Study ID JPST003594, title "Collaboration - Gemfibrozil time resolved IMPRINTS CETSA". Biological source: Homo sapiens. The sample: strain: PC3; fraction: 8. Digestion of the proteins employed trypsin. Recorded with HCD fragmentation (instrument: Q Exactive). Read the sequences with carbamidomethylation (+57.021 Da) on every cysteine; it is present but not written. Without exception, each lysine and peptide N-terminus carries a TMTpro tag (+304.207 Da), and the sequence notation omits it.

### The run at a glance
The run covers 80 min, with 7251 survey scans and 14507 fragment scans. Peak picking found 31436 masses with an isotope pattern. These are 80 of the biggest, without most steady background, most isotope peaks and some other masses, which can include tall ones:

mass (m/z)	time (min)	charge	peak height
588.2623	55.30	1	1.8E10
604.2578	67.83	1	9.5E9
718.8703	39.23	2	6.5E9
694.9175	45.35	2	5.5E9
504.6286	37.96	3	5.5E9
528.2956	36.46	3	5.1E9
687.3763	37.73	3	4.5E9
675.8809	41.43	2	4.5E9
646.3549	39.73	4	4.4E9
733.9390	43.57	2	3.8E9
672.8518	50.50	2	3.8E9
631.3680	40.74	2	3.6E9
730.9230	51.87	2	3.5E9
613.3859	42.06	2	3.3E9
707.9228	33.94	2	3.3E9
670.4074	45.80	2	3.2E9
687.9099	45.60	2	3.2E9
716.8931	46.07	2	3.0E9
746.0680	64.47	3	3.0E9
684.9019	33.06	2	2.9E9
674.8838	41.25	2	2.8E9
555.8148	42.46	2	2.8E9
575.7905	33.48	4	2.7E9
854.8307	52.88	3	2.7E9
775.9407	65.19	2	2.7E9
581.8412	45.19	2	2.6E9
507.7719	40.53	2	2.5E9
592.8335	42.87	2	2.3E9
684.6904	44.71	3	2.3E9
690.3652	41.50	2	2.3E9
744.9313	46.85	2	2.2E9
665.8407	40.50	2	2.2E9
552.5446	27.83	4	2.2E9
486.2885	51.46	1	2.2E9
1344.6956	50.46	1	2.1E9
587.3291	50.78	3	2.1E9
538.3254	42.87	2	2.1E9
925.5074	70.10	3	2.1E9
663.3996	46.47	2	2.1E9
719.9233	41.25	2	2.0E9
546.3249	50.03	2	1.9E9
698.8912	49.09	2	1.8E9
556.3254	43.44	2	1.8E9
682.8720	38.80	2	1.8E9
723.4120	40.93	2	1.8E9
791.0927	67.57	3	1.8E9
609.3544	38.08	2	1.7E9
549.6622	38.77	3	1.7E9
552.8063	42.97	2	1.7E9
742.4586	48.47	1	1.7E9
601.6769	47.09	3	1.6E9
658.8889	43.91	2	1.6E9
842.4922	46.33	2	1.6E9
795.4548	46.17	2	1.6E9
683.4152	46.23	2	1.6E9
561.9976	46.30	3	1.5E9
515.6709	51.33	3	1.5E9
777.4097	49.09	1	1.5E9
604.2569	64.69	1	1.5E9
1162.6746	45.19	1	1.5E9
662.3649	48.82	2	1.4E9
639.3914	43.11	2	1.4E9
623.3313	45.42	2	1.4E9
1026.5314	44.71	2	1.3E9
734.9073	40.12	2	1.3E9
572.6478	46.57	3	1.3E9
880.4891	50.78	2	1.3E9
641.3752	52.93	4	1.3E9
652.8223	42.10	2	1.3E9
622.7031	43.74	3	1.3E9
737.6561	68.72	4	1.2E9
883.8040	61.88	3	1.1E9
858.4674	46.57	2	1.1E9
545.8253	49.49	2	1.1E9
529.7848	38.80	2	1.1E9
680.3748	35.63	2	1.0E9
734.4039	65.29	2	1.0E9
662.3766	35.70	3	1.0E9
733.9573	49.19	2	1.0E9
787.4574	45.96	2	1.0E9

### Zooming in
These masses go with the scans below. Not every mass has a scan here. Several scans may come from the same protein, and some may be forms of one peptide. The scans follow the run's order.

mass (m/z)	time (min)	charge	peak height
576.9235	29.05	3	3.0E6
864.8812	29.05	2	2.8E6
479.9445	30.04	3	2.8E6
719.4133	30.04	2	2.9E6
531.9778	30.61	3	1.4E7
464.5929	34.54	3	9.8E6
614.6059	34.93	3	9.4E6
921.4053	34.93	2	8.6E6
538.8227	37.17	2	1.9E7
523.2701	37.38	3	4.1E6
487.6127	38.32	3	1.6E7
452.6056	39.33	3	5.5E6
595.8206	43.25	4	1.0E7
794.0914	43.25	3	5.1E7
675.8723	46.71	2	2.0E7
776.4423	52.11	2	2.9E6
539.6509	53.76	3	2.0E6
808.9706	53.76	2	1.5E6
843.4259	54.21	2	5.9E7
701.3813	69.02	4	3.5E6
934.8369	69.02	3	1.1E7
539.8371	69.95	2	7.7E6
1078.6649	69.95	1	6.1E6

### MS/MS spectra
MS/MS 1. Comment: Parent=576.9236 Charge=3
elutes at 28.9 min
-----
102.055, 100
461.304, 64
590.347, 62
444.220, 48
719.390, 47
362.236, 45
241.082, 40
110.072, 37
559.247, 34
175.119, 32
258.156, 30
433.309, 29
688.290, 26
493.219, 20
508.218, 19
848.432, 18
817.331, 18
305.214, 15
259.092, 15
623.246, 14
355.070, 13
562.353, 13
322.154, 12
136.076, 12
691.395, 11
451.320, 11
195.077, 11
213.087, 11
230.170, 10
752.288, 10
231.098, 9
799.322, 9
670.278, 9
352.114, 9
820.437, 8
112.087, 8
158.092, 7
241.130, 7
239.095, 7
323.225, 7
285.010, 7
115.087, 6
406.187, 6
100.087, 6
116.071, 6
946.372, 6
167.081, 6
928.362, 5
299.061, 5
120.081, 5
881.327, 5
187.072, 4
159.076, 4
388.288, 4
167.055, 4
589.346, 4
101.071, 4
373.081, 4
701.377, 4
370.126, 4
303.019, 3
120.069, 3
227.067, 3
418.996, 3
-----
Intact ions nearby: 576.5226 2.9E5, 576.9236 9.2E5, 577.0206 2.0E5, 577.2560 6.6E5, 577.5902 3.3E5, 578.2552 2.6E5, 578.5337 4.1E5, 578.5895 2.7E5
Peaks accounted for:
102.055: imm E
112.087: imm R-17
158.092: y1-17
175.119: y1
258.156: y2-64
305.214: cleaved tag
322.154: y2
362.236: b1
433.309: a2
444.220: y4-64
461.304: b2
508.218: y4
559.247: y5-64
562.353: a3
590.347: b3
623.246: y5
688.290: y6-64
691.395: a4
701.377: b4-18
719.390: b4
752.288: y6
817.331: y7-64
820.437: a5
848.432: b5
881.327: y7
946.372: y8-64
Top candidate: GVEEEEEDGEM(ox)R
Estimated confidence: confident, 99%

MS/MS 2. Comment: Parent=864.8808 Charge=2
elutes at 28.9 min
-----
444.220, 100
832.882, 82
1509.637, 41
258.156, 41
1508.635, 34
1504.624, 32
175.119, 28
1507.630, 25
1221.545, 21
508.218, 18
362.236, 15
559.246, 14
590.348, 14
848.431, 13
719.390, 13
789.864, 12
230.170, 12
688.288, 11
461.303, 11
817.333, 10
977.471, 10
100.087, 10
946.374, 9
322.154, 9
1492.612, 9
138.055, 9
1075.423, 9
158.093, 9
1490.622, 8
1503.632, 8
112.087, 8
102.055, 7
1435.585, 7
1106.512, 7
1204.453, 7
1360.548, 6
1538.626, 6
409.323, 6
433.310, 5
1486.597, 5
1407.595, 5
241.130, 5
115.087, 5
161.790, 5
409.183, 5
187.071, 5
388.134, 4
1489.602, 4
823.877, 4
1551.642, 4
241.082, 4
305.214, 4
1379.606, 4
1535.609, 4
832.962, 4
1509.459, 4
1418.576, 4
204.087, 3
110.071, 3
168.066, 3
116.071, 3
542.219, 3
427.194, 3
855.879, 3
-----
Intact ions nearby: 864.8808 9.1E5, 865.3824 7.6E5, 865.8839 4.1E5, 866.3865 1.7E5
Same neutral mass as scan 1, at another charge and at about the same time. Recurring here: that scan's b1, b2, b3, b4, b5, y1, y2 and y4.
Peaks accounted for:
102.055: imm E
112.087: imm R-17
158.093: y1-17
175.119: y1
258.156: y2-64
305.214: cleaved tag
322.154: y2
362.236: b1
388.134: internal EEE
433.310: a2
444.220: y4-64
461.303: b2
508.218: y4
559.246: y5-64
590.348: b3
688.288: y6-64
719.390: b4
817.333: y7-64
832.882: parent-64^2+
848.431: b5
855.879: parent-18^2+
946.374: y8-64
977.471: b6
1075.423: y9-64
1106.512: b7
1204.453: y10-64
1221.545: b8
1379.606: a10
1407.595: b10
Top candidate: GVEEEEEDGEM(ox)R
Estimated confidence: confident, 99%

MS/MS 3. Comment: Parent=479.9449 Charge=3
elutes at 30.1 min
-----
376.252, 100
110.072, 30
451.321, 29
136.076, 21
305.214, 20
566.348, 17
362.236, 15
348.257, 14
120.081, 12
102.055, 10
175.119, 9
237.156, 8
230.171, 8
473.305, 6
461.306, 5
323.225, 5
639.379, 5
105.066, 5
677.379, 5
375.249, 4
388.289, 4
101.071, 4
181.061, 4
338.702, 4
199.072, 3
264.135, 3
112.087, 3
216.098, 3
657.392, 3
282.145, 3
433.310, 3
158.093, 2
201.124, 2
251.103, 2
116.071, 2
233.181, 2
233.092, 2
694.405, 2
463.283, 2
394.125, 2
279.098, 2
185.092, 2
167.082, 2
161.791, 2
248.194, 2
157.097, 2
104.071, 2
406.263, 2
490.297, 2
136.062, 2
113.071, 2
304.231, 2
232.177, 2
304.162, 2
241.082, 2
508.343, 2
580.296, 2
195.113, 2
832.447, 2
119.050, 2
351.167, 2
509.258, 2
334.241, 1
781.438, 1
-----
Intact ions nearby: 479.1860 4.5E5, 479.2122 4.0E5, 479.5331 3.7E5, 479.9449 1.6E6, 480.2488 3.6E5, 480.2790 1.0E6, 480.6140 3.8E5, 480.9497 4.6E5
Peaks accounted for:
101.071: imm Q
157.097: internal PS-28
167.082: internal PS-18
185.092: internal PS
195.113: internal PP
216.098: internal SQ
264.135: internal PPS-18
282.145: internal PPS
305.214: cleaved tag
338.702: y3-18^2+
348.257: a1
376.252: b1
433.310: y1-18
451.321: y1
473.305: b2
566.348: y2
639.379: b4-18
657.392: b4
677.379: y3-17
694.405: y3
781.438: y4
Top candidate: APPSSQDK
Estimated confidence: confident, 99%

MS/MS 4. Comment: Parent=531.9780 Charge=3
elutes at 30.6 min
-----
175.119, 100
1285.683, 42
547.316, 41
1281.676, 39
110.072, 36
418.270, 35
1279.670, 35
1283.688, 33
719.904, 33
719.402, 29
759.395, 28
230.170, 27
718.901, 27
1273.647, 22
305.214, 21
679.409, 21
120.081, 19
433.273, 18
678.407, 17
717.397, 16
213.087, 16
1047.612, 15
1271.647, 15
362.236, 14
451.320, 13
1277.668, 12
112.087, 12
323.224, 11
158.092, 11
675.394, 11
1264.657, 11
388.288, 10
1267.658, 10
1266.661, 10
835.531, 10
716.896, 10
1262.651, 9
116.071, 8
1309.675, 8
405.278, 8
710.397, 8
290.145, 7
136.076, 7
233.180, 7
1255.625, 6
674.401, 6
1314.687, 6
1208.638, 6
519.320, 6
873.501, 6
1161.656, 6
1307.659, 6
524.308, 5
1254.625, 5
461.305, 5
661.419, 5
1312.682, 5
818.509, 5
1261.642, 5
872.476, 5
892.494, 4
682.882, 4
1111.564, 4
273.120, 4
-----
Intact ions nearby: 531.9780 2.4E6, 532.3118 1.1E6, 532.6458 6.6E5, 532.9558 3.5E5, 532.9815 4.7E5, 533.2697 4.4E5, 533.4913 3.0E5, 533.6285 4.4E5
Peaks accounted for:
112.087: imm R-17
158.092: y1-17
175.119: y1
273.120: y2-17
290.145: y2
305.214: cleaved tag
362.236: b1
405.278: a2
418.270: y4^2+
433.273: b2
519.320: a3
524.308: y6^2+
547.316: b3
661.419: internal DLK
759.395: b5
818.509: y4-17
835.531: y4
872.476: b6
873.501: internal PDLKD
1047.612: y6
1161.656: y7
Top candidate: GANPDLKDR
Estimated confidence: confident, 99%

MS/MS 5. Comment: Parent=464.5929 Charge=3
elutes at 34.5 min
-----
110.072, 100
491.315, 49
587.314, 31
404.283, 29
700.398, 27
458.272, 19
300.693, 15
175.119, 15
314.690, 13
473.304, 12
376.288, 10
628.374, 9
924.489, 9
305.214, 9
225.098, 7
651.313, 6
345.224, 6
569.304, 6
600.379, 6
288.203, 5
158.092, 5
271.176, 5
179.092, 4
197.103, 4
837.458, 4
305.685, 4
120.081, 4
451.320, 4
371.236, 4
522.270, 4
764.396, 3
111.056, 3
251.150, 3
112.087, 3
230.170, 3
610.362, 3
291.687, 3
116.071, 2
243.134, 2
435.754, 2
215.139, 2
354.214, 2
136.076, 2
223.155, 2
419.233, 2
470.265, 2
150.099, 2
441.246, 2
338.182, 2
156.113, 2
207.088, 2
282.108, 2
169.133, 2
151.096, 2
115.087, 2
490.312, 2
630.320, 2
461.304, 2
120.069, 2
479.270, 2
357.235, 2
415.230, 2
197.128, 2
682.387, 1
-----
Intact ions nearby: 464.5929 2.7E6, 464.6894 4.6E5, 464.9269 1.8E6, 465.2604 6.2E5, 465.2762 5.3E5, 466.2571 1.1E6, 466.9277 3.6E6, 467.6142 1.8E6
Peaks accounted for:
110.072: imm H
112.087: imm R-17
158.092: y1-17
175.119: y1
197.103: internal SH-28
207.088: internal SH-18
215.139: internal LE-28
223.155: internal HL-28
225.098: internal SH
243.134: internal LE
251.150: internal HL
271.176: y2-17
288.203: y2
305.214: cleaved tag
305.685: b3-18^2+
314.690: b3^2+
338.182: internal SHL
371.236: b4^2+
376.288: a1
404.283: b1
435.754: b5^2+
458.272: y4-64
470.265: b6-18^2+
473.304: b2-18
479.270: b6^2+
491.315: b2
522.270: y4
587.314: y5-64
600.379: a3
610.362: b3-18
628.374: b3
651.313: y5
700.398: y6-64
764.396: y6
837.458: y7-64
924.489: y8-64
Top candidate: VSHLESM(ox)LR
Estimated confidence: confident, 99%

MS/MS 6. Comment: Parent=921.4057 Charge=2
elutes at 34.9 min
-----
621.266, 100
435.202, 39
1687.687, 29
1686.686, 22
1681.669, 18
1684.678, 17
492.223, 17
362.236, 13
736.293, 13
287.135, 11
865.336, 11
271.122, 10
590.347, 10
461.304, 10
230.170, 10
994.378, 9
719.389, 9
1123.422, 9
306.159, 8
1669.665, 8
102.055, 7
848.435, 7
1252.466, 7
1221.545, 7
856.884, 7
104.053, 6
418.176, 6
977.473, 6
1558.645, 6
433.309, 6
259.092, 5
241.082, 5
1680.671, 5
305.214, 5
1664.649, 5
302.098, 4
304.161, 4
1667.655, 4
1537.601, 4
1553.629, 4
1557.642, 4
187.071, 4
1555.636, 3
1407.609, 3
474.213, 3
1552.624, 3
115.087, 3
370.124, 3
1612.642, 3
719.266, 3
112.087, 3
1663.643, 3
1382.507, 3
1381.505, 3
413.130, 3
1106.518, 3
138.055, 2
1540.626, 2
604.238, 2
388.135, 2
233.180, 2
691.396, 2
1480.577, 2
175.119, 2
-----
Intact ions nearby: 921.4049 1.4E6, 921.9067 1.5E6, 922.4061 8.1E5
Relative to scan 1, the neutral mass is about 113.05 Da heavier. Shared peaks include that scan's b1, b2, b3, b4 and b5. Shifted by that mass: that scan's y2 to 435.202 (y3 here), y4 to 621.266 (y5 here), y5 to 736.293 (y6 here), y6 to 865.336 (y7 here), y7 to 994.378 (y8 here).
Peaks accounted for:
102.055: imm E
104.053: imm M
112.087: imm R-17
187.071: internal GE
241.082: internal EE-18
259.092: internal EE
287.135: y2-17
302.098: internal EDG
304.161: y2
305.214: cleaved tag
362.236: b1
370.124: internal EEE-18
388.135: internal EEE
418.176: y3-17
433.309: a2
435.202: y3
461.304: b2
474.213: internal GEMR
590.347: b3
604.238: y5-17
621.266: y5
691.396: a4
719.266: y6-17
719.389: b4
736.293: y6
848.435: b5
865.336: y7
977.473: b6
994.378: y8
1106.518: b7
1123.422: y9
1221.545: b8
1252.466: y10
1381.505: y11
1382.507: y11 M+1
1407.609: b10
1480.577: y12
Top candidate: GVEEEEEDGEMRE
Estimated confidence: confident, 99%

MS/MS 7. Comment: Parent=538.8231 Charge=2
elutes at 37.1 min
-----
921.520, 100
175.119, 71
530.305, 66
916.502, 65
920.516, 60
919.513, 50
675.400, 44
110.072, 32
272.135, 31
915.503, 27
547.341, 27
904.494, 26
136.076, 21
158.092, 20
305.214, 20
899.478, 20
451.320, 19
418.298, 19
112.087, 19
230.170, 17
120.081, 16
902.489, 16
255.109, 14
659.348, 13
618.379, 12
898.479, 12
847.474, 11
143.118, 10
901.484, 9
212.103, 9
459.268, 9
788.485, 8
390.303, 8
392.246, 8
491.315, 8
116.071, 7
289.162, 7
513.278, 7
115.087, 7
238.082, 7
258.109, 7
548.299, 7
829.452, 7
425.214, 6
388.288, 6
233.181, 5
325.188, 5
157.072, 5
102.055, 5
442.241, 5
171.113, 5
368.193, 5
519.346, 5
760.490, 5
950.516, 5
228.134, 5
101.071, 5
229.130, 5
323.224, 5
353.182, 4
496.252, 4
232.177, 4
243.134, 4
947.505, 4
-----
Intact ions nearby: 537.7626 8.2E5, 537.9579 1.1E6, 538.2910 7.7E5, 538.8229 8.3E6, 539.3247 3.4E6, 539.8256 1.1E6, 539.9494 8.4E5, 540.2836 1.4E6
Peaks accounted for:
102.055: imm E
112.087: imm R-17
158.092: y1-17
175.119: y1
258.109: internal EAG
272.135: y2-17
289.162: y2
305.214: cleaved tag
390.303: a1
418.298: b1
442.241: y4-17
459.268: y4
513.278: y5-17
519.346: a2
530.305: y5
547.341: b2
618.379: b3
659.348: y6
675.400: b4
760.490: a5
788.485: b5
Top candidate: LEAGLNR
Estimated confidence: confident, 99%

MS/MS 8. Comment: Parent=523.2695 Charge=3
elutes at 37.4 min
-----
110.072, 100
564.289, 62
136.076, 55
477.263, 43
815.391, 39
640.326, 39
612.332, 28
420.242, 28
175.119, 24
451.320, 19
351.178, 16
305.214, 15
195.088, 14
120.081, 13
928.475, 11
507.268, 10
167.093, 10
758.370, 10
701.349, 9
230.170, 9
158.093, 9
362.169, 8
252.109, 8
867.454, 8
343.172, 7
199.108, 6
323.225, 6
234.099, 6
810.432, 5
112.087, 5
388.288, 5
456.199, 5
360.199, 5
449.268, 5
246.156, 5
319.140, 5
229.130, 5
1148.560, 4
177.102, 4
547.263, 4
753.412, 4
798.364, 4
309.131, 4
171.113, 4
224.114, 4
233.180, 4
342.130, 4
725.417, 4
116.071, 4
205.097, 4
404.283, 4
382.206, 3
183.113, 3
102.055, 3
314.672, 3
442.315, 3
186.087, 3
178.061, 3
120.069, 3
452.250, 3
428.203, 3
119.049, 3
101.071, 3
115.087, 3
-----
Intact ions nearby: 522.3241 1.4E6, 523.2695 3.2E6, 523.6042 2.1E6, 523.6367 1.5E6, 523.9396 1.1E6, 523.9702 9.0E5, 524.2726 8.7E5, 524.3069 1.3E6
Peaks accounted for:
110.072: imm H
112.087: imm R-17
120.081: imm F
136.076: imm Y
158.093: y1-17
167.093: internal GH-28
171.113: internal LG
175.119: y1
177.102: internal GF-28
186.087: internal NA
195.088: internal GH
205.097: internal GF
229.130: y2-17
246.156: y2
252.109: internal GGH
305.214: cleaved tag
309.131: internal GGHG
319.140: internal GFN
343.172: y3-17
351.178: y6^2+
360.199: y3
420.242: b1
449.268: a2
456.199: internal HGFN
477.263: b2
507.268: y4
547.263: y5-17
564.289: y5
612.332: a3
640.326: b3
701.349: y6
725.417: a4
753.412: b4
758.370: y7
798.364: y8-17
810.432: b5
815.391: y8
867.454: b6
928.475: y9
1148.560: y11
Top candidate: N(deam)GYLGGHGFNAR
Estimated confidence: confident, 99%

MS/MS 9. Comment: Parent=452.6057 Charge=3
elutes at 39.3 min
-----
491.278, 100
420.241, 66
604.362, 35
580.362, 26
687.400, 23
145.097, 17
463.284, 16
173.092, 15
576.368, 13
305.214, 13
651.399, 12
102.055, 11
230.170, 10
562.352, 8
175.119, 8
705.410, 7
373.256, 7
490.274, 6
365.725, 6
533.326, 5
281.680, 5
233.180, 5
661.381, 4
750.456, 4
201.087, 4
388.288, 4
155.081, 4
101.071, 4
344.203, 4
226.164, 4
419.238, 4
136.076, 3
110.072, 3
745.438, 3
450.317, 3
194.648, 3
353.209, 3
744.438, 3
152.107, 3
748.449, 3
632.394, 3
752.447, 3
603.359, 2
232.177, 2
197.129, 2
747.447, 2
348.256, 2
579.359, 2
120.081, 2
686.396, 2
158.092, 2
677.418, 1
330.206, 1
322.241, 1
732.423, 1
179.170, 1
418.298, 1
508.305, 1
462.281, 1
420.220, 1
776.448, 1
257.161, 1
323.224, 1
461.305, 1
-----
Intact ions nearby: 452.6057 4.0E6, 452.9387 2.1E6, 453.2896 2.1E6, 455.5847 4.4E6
Peaks accounted for:
102.055: imm E
145.097: internal TA-28
155.081: internal TA-18
173.092: internal TA
201.087: internal AE
226.164: y1^2+
281.680: y2-18^2+
305.214: cleaved tag
420.241: b1
463.284: a2
491.278: b2
562.352: y2-18
576.368: a3
580.362: y2
604.362: b3
651.399: y3
677.418: a4
687.400: b4-18
705.410: b4
748.449: a5
752.447: y4
776.448: b5
Top candidate: DALTAEK
Estimated confidence: confident, 98%

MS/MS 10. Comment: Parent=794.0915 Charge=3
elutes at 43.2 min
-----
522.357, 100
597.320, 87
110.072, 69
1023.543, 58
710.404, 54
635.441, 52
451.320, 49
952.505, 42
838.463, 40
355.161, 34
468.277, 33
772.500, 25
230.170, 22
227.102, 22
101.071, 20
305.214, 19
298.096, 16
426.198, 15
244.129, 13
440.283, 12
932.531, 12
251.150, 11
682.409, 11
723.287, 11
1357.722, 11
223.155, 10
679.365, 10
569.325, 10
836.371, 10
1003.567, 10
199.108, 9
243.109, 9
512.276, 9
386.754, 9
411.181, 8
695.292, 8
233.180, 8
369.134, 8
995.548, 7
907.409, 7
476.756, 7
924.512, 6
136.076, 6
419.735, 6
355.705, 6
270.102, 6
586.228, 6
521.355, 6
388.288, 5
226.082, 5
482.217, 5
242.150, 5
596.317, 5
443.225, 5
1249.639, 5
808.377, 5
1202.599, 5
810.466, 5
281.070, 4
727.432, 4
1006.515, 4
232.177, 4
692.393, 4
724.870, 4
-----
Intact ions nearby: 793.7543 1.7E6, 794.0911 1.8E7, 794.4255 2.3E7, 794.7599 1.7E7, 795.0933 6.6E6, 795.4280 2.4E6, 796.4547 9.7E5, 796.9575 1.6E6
Peaks accounted for:
101.071: imm Q
110.072: imm H
136.076: imm Y
199.108: internal PE-28
223.155: internal HL-28
227.102: internal PE
242.150: internal IQ
243.109: internal QN
251.150: internal HL
270.102: internal CH-28
298.096: internal CH
305.214: cleaved tag
355.161: internal PEQ
369.134: internal ACH
386.754: y4^2+
411.181: internal CHL
426.198: internal APEQ
440.283: a1
451.320: y1
468.277: b1
482.217: internal ACHL
522.357: y2
569.325: a2
586.228: internal PEQAC
597.320: b2
635.441: y3
679.365: y9^2+
682.409: a3
692.393: b3-18
710.404: b3
723.287: internal PEQACH
772.500: y4
810.466: a4
838.463: b4
924.512: a5
932.531: y5
952.505: b5
995.548: a6
1003.567: y6
1006.515: b6-17
1023.543: b6
1249.639: b8
1357.722: y9
Top candidate: YEIQNAPEQACHLAK
Estimated confidence: confident, 99%

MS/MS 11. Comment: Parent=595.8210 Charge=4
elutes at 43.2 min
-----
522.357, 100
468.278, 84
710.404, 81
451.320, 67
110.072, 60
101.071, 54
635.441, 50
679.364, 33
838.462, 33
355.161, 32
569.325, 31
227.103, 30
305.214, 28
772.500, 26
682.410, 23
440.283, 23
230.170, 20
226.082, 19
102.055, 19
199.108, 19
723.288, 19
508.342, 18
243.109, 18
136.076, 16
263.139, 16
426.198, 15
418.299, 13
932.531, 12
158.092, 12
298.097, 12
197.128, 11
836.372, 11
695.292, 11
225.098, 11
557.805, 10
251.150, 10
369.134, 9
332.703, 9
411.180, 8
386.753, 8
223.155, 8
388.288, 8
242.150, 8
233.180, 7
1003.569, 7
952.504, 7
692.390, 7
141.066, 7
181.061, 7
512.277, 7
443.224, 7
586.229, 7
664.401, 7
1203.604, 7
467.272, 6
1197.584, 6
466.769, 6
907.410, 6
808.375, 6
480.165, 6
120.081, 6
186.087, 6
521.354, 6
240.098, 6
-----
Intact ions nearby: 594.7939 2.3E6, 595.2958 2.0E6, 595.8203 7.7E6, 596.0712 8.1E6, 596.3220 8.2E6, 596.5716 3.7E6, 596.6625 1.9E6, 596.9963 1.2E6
Same neutral mass as scan 10, in a different charge state and at about the same time. Shared peaks include scan 10's y1, y2, y3, y4, y4^2+, y5, y6 and y9^2+.
Peaks accounted for:
101.071: imm Q
102.055: imm E
110.072: imm H
136.076: imm Y
158.092: internal NA-28
186.087: internal NA
199.108: internal PE-28
223.155: internal HL-28
227.103: internal PE
242.150: internal IQ
243.109: internal QN
251.150: internal HL
298.097: internal CH
305.214: cleaved tag
355.161: internal PEQ
369.134: internal ACH
386.753: y4^2+
411.180: internal CHL
426.198: internal APEQ
440.283: a1
451.320: y1
466.769: y5^2+
467.272: y5^2+ M+1
468.278: b1
522.357: y2
557.805: y7-17^2+
569.325: a2
586.229: internal PEQAC
635.441: y3
679.364: y9^2+
682.410: a3
692.390: b3-18
710.404: b3
723.288: internal PEQACH
772.500: y4
838.462: b4
932.531: y5
952.504: b5
1003.569: y6
Top candidate: YEIQNAPEQACHLAK
Estimated confidence: confident, 99%

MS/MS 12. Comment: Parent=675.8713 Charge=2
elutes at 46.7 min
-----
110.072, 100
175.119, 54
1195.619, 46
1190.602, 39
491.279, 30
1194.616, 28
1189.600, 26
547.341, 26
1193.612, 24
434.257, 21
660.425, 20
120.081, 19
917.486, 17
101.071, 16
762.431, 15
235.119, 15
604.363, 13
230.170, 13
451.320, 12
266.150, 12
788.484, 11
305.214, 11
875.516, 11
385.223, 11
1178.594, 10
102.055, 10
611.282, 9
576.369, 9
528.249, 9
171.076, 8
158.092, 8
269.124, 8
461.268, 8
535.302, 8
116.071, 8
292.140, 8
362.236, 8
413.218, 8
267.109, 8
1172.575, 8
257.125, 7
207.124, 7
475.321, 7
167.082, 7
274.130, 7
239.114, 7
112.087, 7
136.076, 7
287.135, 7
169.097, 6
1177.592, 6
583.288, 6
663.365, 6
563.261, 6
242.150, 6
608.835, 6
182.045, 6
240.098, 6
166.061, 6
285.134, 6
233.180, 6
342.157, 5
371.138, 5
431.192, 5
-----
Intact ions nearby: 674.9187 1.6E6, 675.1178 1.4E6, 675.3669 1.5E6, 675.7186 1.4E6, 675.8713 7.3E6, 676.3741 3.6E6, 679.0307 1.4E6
Peaks accounted for:
101.071: imm Q
102.055: imm E
112.087: imm R-17
158.092: y1-17
175.119: y1
287.135: y2-17
305.214: cleaved tag
434.257: b1
547.341: b2
563.261: y4
660.425: b3
788.484: b4
917.486: y7
Top candidate: ELLQQMER
Estimated confidence: confident, 98%

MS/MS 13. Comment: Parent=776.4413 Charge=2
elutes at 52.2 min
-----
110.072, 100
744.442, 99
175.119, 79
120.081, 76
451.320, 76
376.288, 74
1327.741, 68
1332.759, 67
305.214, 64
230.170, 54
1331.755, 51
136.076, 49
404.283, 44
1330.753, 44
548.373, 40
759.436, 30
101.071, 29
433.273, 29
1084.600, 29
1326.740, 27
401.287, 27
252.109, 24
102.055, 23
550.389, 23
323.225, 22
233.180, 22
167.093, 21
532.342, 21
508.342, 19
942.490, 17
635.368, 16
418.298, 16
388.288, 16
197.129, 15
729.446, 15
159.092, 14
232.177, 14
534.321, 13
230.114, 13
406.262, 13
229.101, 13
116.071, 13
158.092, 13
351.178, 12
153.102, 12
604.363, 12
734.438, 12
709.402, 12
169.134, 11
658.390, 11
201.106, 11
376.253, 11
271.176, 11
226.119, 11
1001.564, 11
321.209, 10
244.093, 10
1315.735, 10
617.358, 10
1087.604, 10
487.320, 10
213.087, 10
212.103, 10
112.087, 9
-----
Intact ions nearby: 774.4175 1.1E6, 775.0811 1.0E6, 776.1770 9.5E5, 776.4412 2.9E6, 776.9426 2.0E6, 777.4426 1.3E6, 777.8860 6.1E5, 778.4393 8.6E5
Peaks accounted for:
101.071: imm Q
102.055: imm E
112.087: imm R-17
158.092: y1-17
175.119: y1
271.176: y2-17
305.214: cleaved tag
376.288: a1
401.287: y3
404.283: b1
487.320: b2-64
658.390: y5
729.446: b4-64
744.442: parent-64^2+
759.436: y6
1001.564: y8
1084.600: y9-64
Top candidate: VM(ox)LETQELLR
Estimated confidence: confident, 99%

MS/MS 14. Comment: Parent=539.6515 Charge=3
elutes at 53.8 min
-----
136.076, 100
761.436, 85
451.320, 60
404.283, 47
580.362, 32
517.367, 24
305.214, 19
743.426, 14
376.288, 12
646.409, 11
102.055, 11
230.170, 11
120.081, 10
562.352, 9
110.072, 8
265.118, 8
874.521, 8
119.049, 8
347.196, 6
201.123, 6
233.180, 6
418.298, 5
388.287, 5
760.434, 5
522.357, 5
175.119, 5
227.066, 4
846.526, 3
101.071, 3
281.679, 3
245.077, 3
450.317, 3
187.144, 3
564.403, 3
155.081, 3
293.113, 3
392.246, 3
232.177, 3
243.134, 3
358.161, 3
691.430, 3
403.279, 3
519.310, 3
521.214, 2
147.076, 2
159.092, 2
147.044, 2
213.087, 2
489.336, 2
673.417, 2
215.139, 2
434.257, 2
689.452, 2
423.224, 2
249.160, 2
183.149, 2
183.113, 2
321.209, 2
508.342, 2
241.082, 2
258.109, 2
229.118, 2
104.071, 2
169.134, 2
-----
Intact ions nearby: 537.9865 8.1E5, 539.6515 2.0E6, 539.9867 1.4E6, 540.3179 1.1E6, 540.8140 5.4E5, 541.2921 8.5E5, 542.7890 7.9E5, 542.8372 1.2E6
Peaks accounted for:
102.055: imm E
136.076: imm Y
201.123: internal DI-28
215.139: internal IE-28
227.066: internal ED-18
229.118: internal DI
243.134: internal IE
245.077: internal ED
265.118: internal YE-28
281.679: y2-18^2+
293.113: internal YE
305.214: cleaved tag
358.161: internal IED
376.288: a1
404.283: b1
451.320: y1
517.367: b2
562.352: y2-18
580.362: y2
646.409: b3
743.426: y3
761.436: b4
846.526: a5
874.521: b5
Top candidate: VIEDIYEK
Estimated confidence: confident, 99%

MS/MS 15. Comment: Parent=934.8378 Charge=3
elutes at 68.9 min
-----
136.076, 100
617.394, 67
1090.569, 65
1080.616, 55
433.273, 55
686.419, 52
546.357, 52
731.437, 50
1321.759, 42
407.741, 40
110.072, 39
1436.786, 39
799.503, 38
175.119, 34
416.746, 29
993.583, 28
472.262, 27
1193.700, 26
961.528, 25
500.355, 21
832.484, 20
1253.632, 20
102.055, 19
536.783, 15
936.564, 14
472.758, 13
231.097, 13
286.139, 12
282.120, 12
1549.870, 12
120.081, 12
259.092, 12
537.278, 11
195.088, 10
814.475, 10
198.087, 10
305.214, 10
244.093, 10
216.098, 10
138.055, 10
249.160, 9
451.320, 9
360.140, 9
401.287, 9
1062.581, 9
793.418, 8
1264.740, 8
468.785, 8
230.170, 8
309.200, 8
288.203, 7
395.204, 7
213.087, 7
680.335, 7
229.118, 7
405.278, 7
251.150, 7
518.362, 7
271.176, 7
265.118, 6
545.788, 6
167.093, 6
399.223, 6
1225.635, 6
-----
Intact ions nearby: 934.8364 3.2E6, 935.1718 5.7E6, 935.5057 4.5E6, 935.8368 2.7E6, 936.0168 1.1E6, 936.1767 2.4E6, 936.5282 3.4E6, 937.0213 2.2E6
Peaks accounted for:
102.055: imm E
110.072: imm H
136.076: imm Y
167.093: internal GH-28
175.119: y1
195.088: internal GH
198.087: internal NT-18
213.087: internal TE-18
216.098: internal NT
229.118: internal ID
231.097: internal TE
244.093: internal DGA
251.150: internal HL
259.092: internal EE
271.176: y2-17
282.120: internal SGH
286.139: internal IDG
288.203: y2
305.214: cleaved tag
360.140: internal TEE
395.204: internal LSGH
399.223: internal LGEV
401.287: y3
405.278: a1
433.273: b1
468.785: y8^2+
500.355: y4
518.362: a2
546.357: b2
617.394: b3
686.419: y6
731.437: b4
799.503: y7
814.475: b5-18
832.484: b5
936.564: y8
961.528: b6
993.583: y9
1062.581: a7
1080.616: y10
1090.569: b7
1193.700: y11
1225.635: a8
1253.632: b8
1264.740: y12
1321.759: y13
1436.786: y14
1549.870: y15
Top candidate: QLANTEEYIDGALSGHLGEVLIR
Estimated confidence: confident, 99%

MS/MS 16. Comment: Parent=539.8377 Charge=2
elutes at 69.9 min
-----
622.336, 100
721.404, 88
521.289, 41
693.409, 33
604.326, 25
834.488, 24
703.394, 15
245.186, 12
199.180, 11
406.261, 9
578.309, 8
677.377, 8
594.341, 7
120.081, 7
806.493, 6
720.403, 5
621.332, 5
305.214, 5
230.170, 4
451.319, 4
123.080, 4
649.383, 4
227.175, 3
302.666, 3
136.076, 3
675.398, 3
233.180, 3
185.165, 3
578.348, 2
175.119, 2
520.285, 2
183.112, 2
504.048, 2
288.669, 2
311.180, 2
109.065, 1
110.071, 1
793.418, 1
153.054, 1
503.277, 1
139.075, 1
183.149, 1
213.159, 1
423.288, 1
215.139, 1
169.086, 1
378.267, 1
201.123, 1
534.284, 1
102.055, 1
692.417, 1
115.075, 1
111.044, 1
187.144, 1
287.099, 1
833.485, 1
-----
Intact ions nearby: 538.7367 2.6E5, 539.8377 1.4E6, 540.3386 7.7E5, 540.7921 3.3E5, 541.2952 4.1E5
Peaks accounted for:
183.112: internal TV-18
185.165: internal VL-28
201.123: internal TV
213.159: internal VL
227.175: y2-18
245.186: y2
305.214: cleaved tag
378.267: a1
406.261: b1
503.277: b2-18
521.289: b2
594.341: a3
604.326: b3-18
622.336: b3
693.409: a4
703.394: b4-18
721.404: b4
806.493: a5
834.488: b5
Top candidate: TDTVLIL
Estimated confidence: probable, 95%

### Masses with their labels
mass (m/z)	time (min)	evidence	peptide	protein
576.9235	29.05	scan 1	GVEEEEEDGEM(ox)R	SNRPF
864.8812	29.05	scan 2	GVEEEEEDGEM(ox)R	SNRPF
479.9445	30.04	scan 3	APPSSQDK	PAIP1
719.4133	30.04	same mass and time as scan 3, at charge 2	APPSSQDK	PAIP1
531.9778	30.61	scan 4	GANPDLKDR	CDKN2C
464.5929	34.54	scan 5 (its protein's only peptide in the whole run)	VSHLESM(ox)LR	SIPA1 (rests on one peptide)
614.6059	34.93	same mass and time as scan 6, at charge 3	GVEEEEEDGEMRE	SNRPF
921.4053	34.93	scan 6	GVEEEEEDGEMRE	SNRPF
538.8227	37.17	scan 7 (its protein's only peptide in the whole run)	LEAGLNR	GNG5 (rests on one peptide)
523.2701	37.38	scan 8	N(deam)GYLGGHGFNAR	PARD3
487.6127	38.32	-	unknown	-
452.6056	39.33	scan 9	DALTAEK	CACYBP
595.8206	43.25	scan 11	YEIQNAPEQACHLAK	YWHAG
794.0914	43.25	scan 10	YEIQNAPEQACHLAK	YWHAG
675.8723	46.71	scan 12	ELLQQMER	LANCL1
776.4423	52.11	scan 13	VM(ox)LETQELLR	PARD3
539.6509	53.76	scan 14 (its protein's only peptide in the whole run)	VIEDIYEK	AQR (rests on one peptide)
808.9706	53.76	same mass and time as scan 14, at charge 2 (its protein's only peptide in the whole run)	VIEDIYEK	AQR (rests on one peptide)
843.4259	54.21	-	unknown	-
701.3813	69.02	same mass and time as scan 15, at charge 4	QLANTEEYIDGALSGHLGEVLIR	SNRPF
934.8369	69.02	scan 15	QLANTEEYIDGALSGHLGEVLIR	SNRPF
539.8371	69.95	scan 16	TDTVLIL	CACYBP
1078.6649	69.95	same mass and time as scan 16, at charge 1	TDTVLIL	CACYBP

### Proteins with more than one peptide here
- Scans 1, 2, 6 and 15: 3 peptides of Small nuclear ribonucleoprotein F (SNRPF, P62306). These scans cover residues 43-65 and 74-86 of its 86 residues.
- Scans 8 and 13: 2 peptides of Partitioning defective 3 homolog (PARD3, Q8TEW0). These scans cover residues 1267-1288 of its 1356 residues.
- Scans 9 and 16: 2 peptides of Calcyclin-binding protein (CACYBP, Q9HB71). These scans cover residues 27-33 and 147-153 of its 228 residues.